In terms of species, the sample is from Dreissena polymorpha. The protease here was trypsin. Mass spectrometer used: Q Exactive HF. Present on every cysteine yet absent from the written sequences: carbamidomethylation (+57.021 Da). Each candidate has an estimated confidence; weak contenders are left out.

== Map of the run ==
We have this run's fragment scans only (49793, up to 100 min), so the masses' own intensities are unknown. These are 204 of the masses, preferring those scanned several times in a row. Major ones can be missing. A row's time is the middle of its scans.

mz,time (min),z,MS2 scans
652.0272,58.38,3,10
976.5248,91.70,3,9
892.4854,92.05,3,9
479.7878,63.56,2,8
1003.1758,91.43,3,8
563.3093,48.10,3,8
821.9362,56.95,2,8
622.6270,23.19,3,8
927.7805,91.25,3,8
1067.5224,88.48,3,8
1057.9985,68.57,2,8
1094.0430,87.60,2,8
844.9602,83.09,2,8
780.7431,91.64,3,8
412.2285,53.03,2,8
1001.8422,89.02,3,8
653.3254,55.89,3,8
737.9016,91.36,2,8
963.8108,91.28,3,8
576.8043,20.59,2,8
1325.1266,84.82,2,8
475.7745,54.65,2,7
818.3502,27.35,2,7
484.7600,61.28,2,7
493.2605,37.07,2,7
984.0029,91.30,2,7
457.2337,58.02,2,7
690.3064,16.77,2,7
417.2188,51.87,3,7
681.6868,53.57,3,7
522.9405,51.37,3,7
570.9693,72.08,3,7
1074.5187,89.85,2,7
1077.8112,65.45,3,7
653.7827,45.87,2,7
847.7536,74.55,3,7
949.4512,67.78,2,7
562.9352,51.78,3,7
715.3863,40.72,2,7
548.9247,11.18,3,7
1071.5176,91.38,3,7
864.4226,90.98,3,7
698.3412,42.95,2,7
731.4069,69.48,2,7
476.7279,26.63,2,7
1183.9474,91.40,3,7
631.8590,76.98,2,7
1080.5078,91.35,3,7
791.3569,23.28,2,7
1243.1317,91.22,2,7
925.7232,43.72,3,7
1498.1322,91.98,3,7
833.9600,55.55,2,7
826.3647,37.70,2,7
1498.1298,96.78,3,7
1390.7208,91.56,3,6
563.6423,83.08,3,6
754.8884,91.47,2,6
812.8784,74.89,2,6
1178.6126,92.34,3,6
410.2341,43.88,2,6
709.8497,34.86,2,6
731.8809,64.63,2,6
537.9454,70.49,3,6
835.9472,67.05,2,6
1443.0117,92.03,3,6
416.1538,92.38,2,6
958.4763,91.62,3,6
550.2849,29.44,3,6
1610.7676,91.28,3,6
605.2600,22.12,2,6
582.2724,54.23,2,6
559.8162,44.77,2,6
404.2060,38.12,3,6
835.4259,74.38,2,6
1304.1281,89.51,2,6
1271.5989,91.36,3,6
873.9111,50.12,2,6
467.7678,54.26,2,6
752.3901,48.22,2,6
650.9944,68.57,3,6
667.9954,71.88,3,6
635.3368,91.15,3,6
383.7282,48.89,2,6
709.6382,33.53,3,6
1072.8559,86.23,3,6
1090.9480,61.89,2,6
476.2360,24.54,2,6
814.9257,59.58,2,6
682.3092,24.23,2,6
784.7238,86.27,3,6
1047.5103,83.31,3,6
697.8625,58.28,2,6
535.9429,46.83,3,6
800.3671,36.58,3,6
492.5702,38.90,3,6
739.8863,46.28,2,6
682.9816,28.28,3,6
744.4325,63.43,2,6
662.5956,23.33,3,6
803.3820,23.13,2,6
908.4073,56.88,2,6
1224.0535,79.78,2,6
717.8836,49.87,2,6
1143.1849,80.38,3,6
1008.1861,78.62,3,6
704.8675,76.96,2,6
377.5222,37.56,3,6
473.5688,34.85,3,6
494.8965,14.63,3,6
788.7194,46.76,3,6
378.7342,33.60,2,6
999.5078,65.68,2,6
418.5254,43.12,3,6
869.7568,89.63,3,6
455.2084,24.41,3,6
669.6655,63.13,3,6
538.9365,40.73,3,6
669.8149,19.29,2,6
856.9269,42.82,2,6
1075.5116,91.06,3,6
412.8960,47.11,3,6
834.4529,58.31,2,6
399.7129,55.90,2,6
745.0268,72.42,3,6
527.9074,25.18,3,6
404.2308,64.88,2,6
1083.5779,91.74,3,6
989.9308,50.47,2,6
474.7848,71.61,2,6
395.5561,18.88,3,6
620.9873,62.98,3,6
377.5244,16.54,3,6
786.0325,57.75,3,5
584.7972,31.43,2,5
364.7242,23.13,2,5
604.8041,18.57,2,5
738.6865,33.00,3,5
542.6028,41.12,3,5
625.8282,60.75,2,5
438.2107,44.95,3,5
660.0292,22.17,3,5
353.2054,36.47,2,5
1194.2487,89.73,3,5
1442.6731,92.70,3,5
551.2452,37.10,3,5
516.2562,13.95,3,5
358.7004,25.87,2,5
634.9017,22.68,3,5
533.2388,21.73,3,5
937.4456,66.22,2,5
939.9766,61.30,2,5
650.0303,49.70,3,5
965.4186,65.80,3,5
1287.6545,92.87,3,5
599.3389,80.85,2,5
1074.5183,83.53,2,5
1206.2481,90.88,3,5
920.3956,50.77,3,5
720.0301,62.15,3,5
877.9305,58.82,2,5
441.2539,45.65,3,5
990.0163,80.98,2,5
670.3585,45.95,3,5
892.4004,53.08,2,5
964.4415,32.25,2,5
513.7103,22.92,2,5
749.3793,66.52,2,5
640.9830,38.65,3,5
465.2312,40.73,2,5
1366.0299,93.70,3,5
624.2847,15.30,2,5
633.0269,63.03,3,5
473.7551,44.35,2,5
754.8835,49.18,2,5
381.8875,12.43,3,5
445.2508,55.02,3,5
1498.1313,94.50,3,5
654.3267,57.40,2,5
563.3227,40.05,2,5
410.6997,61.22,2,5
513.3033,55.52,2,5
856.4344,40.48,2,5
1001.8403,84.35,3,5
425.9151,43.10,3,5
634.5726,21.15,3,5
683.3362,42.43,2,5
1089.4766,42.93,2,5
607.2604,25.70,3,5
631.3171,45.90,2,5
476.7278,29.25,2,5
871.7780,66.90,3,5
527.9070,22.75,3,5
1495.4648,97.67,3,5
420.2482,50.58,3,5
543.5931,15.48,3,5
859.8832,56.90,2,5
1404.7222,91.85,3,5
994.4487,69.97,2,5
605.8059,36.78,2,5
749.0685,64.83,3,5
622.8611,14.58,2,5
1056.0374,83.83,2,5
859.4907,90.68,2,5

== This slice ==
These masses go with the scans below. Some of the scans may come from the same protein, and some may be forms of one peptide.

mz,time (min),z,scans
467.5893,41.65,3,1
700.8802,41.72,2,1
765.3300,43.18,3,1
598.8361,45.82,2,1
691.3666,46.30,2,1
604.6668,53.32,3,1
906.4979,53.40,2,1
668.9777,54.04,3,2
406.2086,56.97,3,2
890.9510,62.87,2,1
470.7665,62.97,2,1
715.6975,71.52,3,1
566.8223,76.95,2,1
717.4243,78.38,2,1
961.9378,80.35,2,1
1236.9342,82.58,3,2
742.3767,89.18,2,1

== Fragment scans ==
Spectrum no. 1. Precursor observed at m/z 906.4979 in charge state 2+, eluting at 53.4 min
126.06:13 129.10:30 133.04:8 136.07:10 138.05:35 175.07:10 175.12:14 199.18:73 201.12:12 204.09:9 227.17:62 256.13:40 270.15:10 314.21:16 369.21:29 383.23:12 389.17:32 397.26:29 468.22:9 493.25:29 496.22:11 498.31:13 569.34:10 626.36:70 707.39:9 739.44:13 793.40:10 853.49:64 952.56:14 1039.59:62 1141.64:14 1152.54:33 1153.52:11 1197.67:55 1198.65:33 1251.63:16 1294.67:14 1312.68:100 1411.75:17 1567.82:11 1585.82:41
Peak labels:
397.26 → y3 +HIK
498.31 → y4 +T
569.34 → y5 +A
626.36 → y6 +G
739.44 → y7 +I
853.49 → y8 +N
952.56 → y9 +V
1039.59 → y10 +S
1197.67 → y12 +GT
1312.68 → y13 +D
1411.75 → y14 +V
1585.82 → y16 +SS
793.40 → y16^2
227.17 → b2 +IL
314.21 → b3 +S
129.10 → y1-18
1294.67 → y13-18
1567.82 → y16-18
383.23 → b4-18
199.18 → a2
175.07 → int(SS)
201.12 → int(LS)
389.17 → int(SSVD)
Ranked matches:
#1 ILSSVDGTSVNIGATHIK [firm, 99%]

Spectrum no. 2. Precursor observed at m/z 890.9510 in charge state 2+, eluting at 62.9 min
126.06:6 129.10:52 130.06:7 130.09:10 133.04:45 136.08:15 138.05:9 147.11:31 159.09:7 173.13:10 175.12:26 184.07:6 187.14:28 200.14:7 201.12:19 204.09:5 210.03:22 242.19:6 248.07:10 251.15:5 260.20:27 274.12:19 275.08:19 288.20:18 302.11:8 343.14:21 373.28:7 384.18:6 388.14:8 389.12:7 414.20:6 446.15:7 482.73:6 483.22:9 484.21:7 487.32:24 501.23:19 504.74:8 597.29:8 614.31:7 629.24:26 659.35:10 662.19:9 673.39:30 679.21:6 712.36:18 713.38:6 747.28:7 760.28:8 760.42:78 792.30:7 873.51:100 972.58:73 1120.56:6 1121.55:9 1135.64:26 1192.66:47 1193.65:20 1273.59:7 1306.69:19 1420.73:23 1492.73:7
Peak labels:
147.11 → y1 +K
260.20 → y2 +I
373.28 → y3 +I
487.32 → y4 +N
673.39 → y6 +GE
760.42 → y7 +S
873.51 → y8 +L
972.58 → y9 +V
1135.64 → y10 +Y
1192.66 → y11 +G
1306.69 → y12 +N
1420.73 → y13 +N
201.12 → b2 +IS
129.10 → y1-18
130.09 → y1-17
242.19 → y2-18
343.14 → b3-18
629.24 → b6-17
792.30 → b7-17
173.13 → a2
248.07 → int(SC)
275.08 → int(CN)
388.14 → int(SGEN)
389.12 → int(CNN)
414.20 → int(GENI)
446.15 → int(CNNG)
133.04 → imm C(cam)
136.08 → imm Y
Ranked matches:
#1 ISCNNGYVLSGENIIK [firm, 99%]

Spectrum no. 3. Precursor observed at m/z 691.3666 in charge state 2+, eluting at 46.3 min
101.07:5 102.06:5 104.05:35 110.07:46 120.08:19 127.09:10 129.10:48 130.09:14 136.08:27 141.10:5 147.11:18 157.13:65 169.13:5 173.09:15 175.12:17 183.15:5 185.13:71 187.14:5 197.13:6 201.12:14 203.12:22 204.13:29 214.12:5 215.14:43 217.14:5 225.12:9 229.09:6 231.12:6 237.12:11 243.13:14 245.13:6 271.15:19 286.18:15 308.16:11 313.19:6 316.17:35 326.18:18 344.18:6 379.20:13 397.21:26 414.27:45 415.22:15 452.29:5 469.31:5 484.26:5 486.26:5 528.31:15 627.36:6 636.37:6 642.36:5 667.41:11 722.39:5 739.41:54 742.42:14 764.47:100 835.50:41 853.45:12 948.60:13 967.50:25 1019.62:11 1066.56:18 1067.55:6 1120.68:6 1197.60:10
Peak labels:
147.11 → y1 +K
204.13 → y2 +G
414.27 → y4 +PI
642.36 → y6 +NN
739.41 → y7 +P
853.45 → y8 +N
967.50 → y9 +N
1066.56 → y10 +V
1197.60 → y11 +M
185.13 → b2 +AI
316.17 → b3 +M
129.10 → y1-18
130.09 → y1-17
722.39 → y7-17
157.13 → a2
104.05 → imm M
Ranked matches:
#1 AIMVNNPNNPIGK [firm, 99%]

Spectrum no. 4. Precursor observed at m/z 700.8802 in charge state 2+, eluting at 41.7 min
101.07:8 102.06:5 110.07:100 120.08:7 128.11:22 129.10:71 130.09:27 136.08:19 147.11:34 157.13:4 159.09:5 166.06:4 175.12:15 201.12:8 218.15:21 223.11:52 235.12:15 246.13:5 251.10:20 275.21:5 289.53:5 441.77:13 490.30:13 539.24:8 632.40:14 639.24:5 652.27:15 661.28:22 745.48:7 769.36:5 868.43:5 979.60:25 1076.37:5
Peak labels:
147.11 → y1 +K
218.15 → y2 +A
632.40 → y6
745.48 → y7 +L
441.77 → y8^2 +H
979.60 → y9 +P
490.30 → y9^2
251.10 → b2 +SY
868.43 → b8
129.10 → y1-18
130.09 → y1-17
201.12 → y2-17
223.11 → a2
235.12 → int(PH)
110.07 → imm H
136.08 → imm Y
Ranked matches:
#1 SYGNPHLVTTLAK [firm, 99%]

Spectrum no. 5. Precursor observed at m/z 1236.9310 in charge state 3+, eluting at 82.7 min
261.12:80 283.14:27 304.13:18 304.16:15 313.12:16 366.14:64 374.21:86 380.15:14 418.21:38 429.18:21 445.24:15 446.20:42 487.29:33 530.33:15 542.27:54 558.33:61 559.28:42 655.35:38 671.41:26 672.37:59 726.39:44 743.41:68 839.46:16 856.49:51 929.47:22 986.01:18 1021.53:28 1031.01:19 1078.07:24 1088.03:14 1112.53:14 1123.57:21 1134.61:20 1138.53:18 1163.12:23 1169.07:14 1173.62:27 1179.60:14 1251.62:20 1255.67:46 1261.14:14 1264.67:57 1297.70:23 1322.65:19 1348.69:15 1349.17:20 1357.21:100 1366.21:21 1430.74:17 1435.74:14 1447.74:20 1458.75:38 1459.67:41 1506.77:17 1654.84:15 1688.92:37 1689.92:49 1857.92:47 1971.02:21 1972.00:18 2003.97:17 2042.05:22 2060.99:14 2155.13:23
Peak labels: no assignments
Ranked matches: unidentified

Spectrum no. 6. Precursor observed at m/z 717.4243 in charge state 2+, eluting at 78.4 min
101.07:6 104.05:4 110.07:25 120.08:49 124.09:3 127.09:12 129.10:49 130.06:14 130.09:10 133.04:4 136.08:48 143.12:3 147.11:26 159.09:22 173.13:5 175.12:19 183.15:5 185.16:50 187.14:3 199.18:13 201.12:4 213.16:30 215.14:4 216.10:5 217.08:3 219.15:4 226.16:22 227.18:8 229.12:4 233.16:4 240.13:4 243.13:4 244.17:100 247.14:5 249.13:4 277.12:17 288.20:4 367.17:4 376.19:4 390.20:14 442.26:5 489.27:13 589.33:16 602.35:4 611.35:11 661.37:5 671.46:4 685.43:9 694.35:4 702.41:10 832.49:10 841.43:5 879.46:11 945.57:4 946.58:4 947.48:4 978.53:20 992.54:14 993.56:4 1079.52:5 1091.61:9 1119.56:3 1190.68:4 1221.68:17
Peak labels:
147.11 → y1 +K
244.17 → y2 +P
685.43 → y6
832.49 → y7 +F
945.57 → y8 +L
1221.68 → y10 +FE
611.35 → y10^2
213.16 → b2 +IV
489.27 → b4 +FE
602.35 → b5 +L
992.54 → b8 +FKD
1091.61 → b9 +V
1190.68 → b10 +V
129.10 → y1-18
130.09 → y1-17
226.16 → y2-18
185.16 → a2
215.14 → int(EL-28)
219.15 → int(VF-28)
243.13 → int(EL)
247.14 → int(VF)
249.13 → int(FE-28)
277.12 → int(FE)
376.19 → int(VFE)
390.20 → int(FEL)
442.26 → int(KDVV)
120.08 → imm F
Ranked matches:
#1 IVFELFKDVVPK [firm, 99%]

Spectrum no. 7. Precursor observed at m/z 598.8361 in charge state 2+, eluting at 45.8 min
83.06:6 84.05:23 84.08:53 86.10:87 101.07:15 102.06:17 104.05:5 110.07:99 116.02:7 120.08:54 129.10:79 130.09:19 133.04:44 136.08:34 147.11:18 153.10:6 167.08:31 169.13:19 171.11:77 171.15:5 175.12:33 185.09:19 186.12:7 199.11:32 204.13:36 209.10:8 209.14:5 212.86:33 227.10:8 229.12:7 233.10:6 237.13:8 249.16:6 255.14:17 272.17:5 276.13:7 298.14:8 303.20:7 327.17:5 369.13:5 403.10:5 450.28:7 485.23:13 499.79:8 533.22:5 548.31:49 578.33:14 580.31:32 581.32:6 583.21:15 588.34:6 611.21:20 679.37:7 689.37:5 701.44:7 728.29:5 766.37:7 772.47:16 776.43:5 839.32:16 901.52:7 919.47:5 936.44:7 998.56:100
Peak labels:
175.12 → y1 +R
588.34 → y5
701.44 → y6 +I
772.47 → y7 +A
901.52 → y8 +E
998.56 → y9 +P
499.79 → y9^2
548.31 → y10^2 +P
199.11 → b2 +TP
171.11 → a2
298.14 → int(PEA)
84.05 → imm E-18
86.10 → imm L/I
101.07 → imm Q
102.06 → imm E
Ranked matches:
#1 TPPEAIQVVSR [good, 95%]

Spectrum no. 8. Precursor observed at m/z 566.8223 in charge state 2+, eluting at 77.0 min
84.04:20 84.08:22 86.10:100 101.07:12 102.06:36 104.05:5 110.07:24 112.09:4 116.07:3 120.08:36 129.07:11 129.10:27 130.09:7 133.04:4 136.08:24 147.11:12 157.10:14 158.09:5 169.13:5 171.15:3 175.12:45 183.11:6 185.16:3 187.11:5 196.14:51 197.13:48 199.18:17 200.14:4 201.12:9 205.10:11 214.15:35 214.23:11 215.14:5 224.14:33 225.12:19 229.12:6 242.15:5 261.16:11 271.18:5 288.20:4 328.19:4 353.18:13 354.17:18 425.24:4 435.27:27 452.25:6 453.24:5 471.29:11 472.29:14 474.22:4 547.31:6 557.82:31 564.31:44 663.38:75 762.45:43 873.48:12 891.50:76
Peak labels:
175.12 → y1 +R
288.20 → y2 +L
435.27 → y3 +F
564.31 → y4 +E
663.38 → y5 +V
762.45 → y6 +V
891.50 → y7 +E
242.15 → b2 +QL
158.09 → y1-17
271.18 → y2-17
873.48 → y7-18
224.14 → b2-18
225.12 → b2-17
353.18 → b3-18
354.17 → b3-17
452.25 → b4-18
453.24 → b4-17
101.07 → a1
214.15 → a2
557.82 → parent-18^2
201.12 → int(EV-28)
229.12 → int(EV)
328.19 → int(EVV)
84.04 → imm E-18
86.10 → imm L/I
102.06 → imm E
112.09 → imm R-17
120.08 → imm F
Ranked matches:
#1 QLEVVEFLR [firm, 99%]

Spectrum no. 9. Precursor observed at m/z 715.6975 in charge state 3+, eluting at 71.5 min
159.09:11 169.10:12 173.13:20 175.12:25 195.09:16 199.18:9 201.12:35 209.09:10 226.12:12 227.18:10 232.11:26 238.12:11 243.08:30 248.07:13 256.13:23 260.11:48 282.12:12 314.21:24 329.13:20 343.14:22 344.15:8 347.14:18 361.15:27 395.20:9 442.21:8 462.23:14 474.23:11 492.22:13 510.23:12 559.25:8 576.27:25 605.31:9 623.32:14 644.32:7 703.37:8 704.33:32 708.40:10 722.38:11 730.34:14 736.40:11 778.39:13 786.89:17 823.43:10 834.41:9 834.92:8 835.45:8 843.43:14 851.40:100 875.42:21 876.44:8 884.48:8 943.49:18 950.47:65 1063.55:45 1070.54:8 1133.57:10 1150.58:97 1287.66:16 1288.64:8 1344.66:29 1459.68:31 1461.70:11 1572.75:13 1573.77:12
Peak labels:
175.12 → y1 +R
462.23 → y4 +TGE
576.27 → y5 +N
704.33 → y6 +Q
851.40 → y7 +F
950.47 → y8 +V
1063.55 → y9 +L
1150.58 → y10 +S
644.32 → y11^2 +H
1344.66 → y12 +G
1459.68 → y13 +D
730.34 → y13^2
786.89 → y14^2 +L
843.43 → y15^2 +L
943.49 → y17^2 +SL
260.11 → b2 +VC
347.14 → b3 +S
559.25 → y5-17
1133.57 → y10-17
834.92 → y15-17^2
329.13 → b3-18
442.21 → b4-18
232.11 → a2
173.13 → int(SL-28)
195.09 → int(GH)
199.18 → int(LL-28)
201.12 → int(SL)
227.18 → int(LL)
248.07 → int(CS)
282.12 → int(GHS)
314.21 → int(SLL)
395.20 → int(GHSL)
Ranked matches:
#1 VCSLLLDGHSLVFQNTGER [fair, 75%]

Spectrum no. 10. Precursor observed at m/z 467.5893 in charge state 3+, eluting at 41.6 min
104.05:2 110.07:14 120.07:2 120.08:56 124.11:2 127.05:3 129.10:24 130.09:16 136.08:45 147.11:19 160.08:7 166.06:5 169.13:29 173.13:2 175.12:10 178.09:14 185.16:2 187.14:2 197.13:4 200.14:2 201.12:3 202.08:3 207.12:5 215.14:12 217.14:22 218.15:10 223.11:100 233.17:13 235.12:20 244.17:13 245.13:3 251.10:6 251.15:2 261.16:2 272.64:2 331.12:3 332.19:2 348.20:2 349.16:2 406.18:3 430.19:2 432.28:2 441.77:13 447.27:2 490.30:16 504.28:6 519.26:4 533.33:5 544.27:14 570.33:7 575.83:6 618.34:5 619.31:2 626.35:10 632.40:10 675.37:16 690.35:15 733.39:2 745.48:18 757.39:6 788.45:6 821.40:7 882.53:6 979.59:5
The same neutral mass as scan 4, at another charge and at about the same time. Recurring here: scan 4's b2, y1, y2, y6, y7, y8^2, y9 and y9^2.
Peak labels:
147.11 → y1 +K
218.15 → y2 +A
432.28 → y4 +TL
533.33 → y5 +T
632.40 → y6 +V
745.48 → y7 +L
882.53 → y8 +H
441.77 → y8^2
979.59 → y9 +P
490.30 → y9^2
575.83 → y11^2 +GN
251.10 → b2 +SY
129.10 → y1-18
130.09 → y1-17
200.14 → y2-18
201.12 → y2-17
619.31 → b12-17^2
223.11 → a2
187.14 → int(TL-28)
197.13 → int(TL-18)
207.12 → int(PH-28)
215.14 → int(TL)
235.12 → int(PH)
251.15 → int(HL)
348.20 → int(PHL)
406.18 → int(GNPH)
447.27 → int(PHLV)
110.07 → imm H
136.08 → imm Y
Ranked matches:
#1 SYGNPHLVTTLAK [firm, 99%]

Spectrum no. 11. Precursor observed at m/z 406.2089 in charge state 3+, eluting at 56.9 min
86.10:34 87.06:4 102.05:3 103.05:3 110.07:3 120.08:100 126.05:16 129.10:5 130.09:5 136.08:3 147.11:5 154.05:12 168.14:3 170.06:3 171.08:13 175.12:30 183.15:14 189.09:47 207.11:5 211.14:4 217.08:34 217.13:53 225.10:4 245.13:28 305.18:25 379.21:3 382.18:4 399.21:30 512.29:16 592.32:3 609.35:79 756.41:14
Peak labels:
175.12 → y1 +R
399.21 → y3 +SH
512.29 → y4 +I
609.35 → y5 +P
305.18 → y5^2
756.41 → y6 +F
217.08 → b2 +SE
382.18 → y3-17
592.32 → y5-17
189.09 → a2
183.15 → int(PI-28)
211.14 → int(PI)
217.13 → int(FP-28)
225.10 → int(SH)
245.13 → int(FP)
86.10 → imm L/I
102.05 → imm E
110.07 → imm H
120.08 → imm F
Ranked matches:
#1 SEFPFPISHR [firm, 99%]

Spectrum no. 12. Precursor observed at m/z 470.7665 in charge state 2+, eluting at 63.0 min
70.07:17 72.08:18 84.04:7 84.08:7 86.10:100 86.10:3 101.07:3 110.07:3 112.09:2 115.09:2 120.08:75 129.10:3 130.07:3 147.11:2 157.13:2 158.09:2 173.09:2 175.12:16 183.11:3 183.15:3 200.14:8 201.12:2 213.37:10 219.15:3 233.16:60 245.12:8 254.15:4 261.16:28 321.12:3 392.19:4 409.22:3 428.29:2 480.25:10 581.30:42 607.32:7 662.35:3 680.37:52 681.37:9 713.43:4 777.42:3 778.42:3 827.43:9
Peak labels:
175.12 → y1 +R
409.22 → y3 +FS
480.25 → y4 +A
581.30 → y5 +T
680.37 → y6 +V
827.43 → y7 +F
261.16 → b2 +LF
158.09 → y1-17
245.12 → y2-17
392.19 → y3-17
662.35 → y6-18
233.16 → a2
173.09 → int(TA)
183.11 → int(VT-18)
201.12 → int(VT)
72.08 → imm V
86.10 → imm L/I
112.09 → imm R-17
120.08 → imm F
Ranked matches:
#1 LFVTAFSR [good, 95%]

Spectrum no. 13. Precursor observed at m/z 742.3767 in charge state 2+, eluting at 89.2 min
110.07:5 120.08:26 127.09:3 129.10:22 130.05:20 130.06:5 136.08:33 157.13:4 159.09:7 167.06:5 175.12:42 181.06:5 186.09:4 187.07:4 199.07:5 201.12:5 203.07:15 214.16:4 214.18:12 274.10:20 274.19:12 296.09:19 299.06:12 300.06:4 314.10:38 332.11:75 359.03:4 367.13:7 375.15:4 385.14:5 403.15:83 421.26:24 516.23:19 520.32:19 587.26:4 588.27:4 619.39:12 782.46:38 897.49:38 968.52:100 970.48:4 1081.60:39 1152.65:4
Peak labels:
175.12 → y1 +R
274.19 → y2 +V
421.26 → y3 +F
520.32 → y4 +V
619.39 → y5 +V
782.46 → y6 +Y
897.49 → y7 +D
968.52 → y8 +A
1081.60 → y9 +L
1152.65 → y10 +A
130.05 → b1 +[Acetyl]-S
332.11 → b3 +SD
403.15 → b4 +A
516.23 → b5 +L
199.07 → b2-18
314.10 → b3-18
385.14 → b4-18
375.15 → a4
187.07 → int(DA)
203.07 → int(SD)
274.10 → int(SDA)
120.08 → imm F
136.08 → imm Y
Ranked matches:
#1 [Acetyl]-SSDALADYVVFVR [firm, 99%]

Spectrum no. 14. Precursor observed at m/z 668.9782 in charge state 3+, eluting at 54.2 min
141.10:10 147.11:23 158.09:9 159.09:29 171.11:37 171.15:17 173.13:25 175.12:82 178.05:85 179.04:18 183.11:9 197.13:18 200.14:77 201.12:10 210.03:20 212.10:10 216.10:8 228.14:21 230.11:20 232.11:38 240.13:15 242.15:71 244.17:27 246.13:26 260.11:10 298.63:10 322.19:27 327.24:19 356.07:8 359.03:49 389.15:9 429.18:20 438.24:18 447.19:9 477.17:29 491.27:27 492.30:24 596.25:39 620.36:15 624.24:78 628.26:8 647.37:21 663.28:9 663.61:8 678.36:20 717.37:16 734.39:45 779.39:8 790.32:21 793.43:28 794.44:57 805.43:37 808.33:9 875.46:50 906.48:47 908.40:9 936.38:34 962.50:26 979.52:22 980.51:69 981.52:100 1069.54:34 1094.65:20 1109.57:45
Peak labels:
175.12 → y1 +R
322.19 → y2 +F
492.30 → y4 +GI
620.36 → y5 +Q
734.39 → y6 +N
805.43 → y7 +A
906.48 → y8 +T
1069.54 → y9 +Y
477.17 → b3 +RCC
624.24 → b4 +F
808.33 → b6 +PS
936.38 → b7 +Q
158.09 → y1-17
717.37 → y6-17
790.32 → b6-18
596.25 → a4
Ranked matches:
#1 RCCFPSQYTANQGIFR [firm, 99%]

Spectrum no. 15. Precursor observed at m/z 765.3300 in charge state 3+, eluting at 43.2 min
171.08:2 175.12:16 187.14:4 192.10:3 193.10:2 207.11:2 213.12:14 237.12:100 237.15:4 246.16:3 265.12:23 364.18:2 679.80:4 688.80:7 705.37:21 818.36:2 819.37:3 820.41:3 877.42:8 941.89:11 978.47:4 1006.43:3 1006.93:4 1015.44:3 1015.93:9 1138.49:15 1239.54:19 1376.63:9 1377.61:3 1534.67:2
Peak labels:
175.12 → y1 +R
246.16 → y2 +A
705.37 → y7
877.42 → y9 +GD
978.47 → y10 +T
1138.49 → y11 +C
1239.54 → y12 +T
1376.63 → y13 +H
688.80 → y13^2
1534.67 → y15 +SA
818.36 → y16^2 +T
941.89 → y18^2 +SC
1015.44 → y19^2 +F
265.12 → b2 +TY
679.80 → y13-18^2
1006.43 → y19-18^2
1006.93 → y19-17^2
237.12 → a2
Ranked matches:
#1 TYFSCTSAHTCTGDGTAMVAR [firm, 99%]

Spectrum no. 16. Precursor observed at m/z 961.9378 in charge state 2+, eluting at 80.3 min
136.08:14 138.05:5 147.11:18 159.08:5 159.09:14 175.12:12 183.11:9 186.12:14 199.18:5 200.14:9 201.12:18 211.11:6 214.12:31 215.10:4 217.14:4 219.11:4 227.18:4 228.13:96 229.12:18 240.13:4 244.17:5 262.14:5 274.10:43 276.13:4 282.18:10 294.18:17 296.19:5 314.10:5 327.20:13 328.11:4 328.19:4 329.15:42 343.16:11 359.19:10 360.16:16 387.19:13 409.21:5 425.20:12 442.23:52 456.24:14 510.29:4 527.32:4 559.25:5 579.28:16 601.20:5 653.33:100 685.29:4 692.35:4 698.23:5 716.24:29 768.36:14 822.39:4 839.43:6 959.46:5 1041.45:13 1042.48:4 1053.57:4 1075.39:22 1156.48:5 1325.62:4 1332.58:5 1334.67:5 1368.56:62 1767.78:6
Peak labels:
147.11 → y1 +K
294.18 → y2 +F
409.21 → y3 +D
653.33 → y5 +PF
768.36 → y6 +D
1041.45 → y9 +GTD
1156.48 → y10 +D
1368.56 → y12 +PD
228.13 → b2 +IN
327.20 → b3 +V
442.23 → b4 +D
211.11 → b2-17
425.20 → b4-17
200.14 → a2
159.08 → int(GT)
186.12 → int(NV-28)
201.12 → int(DI-28)
214.12 → int(NV)
215.10 → int(VD)
229.12 → int(DI)
274.10 → int(DGT)
328.11 → int(PDD)
328.19 → int(VDI)
329.15 → int(NVD)
360.16 → int(DPF)
Ranked matches:
#1 INVDIPDDGTDDPFDFK [firm, 99%]

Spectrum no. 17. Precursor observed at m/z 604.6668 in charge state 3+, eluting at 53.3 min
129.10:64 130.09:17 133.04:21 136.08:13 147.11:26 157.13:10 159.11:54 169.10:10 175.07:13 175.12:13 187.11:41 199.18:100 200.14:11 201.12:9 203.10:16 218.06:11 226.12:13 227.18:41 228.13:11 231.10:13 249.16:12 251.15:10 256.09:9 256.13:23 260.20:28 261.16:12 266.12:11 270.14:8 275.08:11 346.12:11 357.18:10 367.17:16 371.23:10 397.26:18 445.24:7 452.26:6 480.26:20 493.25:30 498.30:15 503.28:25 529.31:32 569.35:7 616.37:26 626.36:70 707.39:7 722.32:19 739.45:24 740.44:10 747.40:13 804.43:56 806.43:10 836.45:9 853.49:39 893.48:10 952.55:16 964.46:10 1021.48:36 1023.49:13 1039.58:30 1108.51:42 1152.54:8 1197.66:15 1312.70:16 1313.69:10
The same neutral mass as scan 1, in a different charge state and at about the same time. Recurring here: scan 1's y4, y5, y6, y7, y8, y9, y10 and y12.
Peak labels:
147.11 → y1 +K
260.20 → y2 +I
397.26 → y3 +H
498.30 → y4 +T
569.35 → y5 +A
626.36 → y6 +G
739.45 → y7 +I
853.49 → y8 +N
952.55 → y9 +V
1039.58 → y10 +S
1197.66 → y12 +GT
227.18 → b2 +IL
129.10 → y1-18
130.09 → y1-17
836.45 → y8-17
199.18 → a2
367.17 → int(GATH)
Ranked matches:
#1 ILSSVDGTSVNIGATHIK [firm, 99%]

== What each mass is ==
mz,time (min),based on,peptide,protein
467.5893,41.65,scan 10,SYGNPHLVTTLAK,Aminotransferase class I/classII large domain-containing protein (A0A9D4FMR8)
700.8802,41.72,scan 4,SYGNPHLVTTLAK,Aminotransferase class I/classII large domain-containing protein (A0A9D4FMR8)
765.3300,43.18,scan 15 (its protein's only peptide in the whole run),TYFSCTSAHTCTGDGTAMVAR,FAD-dependent oxidoreductase 2 FAD-binding domain-containing protein (A0A9D4NP31) (rests on one peptide)
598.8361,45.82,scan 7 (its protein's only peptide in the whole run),TPPEAIQVVSR,Protein kinase domain-containing protein (A0A9D3YM83) (rests on one peptide)
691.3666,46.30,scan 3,AIMVNNPNNPIGK,Aminotransferase class I/classII large domain-containing protein (A0A9D4FMR8)
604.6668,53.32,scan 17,ILSSVDGTSVNIGATHIK,Sushi domain-containing protein (A0A9D4C788)
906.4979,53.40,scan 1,ILSSVDGTSVNIGATHIK,Sushi domain-containing protein (A0A9D4C788)
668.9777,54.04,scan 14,RCCFPSQYTANQGIFR,Uncharacterized protein (A0A9D4QPB3)
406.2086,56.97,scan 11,SEFPFPISHR,Sema domain-containing protein (A0A9D4NF53)
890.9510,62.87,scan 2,ISCNNGYVLSGENIIK,Sushi domain-containing protein (A0A9D4C788)
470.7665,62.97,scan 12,LFVTAFSR,Sema domain-containing protein (A0A9D4NF53)
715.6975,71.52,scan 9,VCSLLLDGHSLVFQNTGER (uncertain),-
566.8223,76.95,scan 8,QLEVVEFLR,Sema domain-containing protein (A0A9D4NF53)
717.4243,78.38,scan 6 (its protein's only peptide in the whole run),IVFELFKDVVPK,Peptidyl-prolyl cis-trans isomerase (A0A9D4LJU8) (rests on one peptide)
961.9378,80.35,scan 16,INVDIPDDGTDDPFDFK,Aminotransferase class I/classII large domain-containing protein (A0A9D4FMR8)
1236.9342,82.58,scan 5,not assigned,-
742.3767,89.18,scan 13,[Acetyl]-SSDALADYVVFVR,Uncharacterized protein (A0A9D4IQV8)

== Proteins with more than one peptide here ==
- Scans 1, 2 and 17: 2 peptides of Sushi domain-containing protein (DPMN_061121, A0A9D4C788). These scans cover residues 448-463 and 773-790 of its 962 residues.
- Scans 3, 4, 10 and 16: 3 peptides of Aminotransferase class I/classII large domain-containing protein (DPMN_152896, A0A9D4FMR8). These scans cover residues 68-80, 177-189 and 349-365 of its 426 residues.
- Scans 8, 11 and 12: 3 peptides of Sema domain-containing protein (DPMN_017330, A0A9D4NF53). These scans cover residues 127-136, 260-268 and 272-279 of its 296 residues.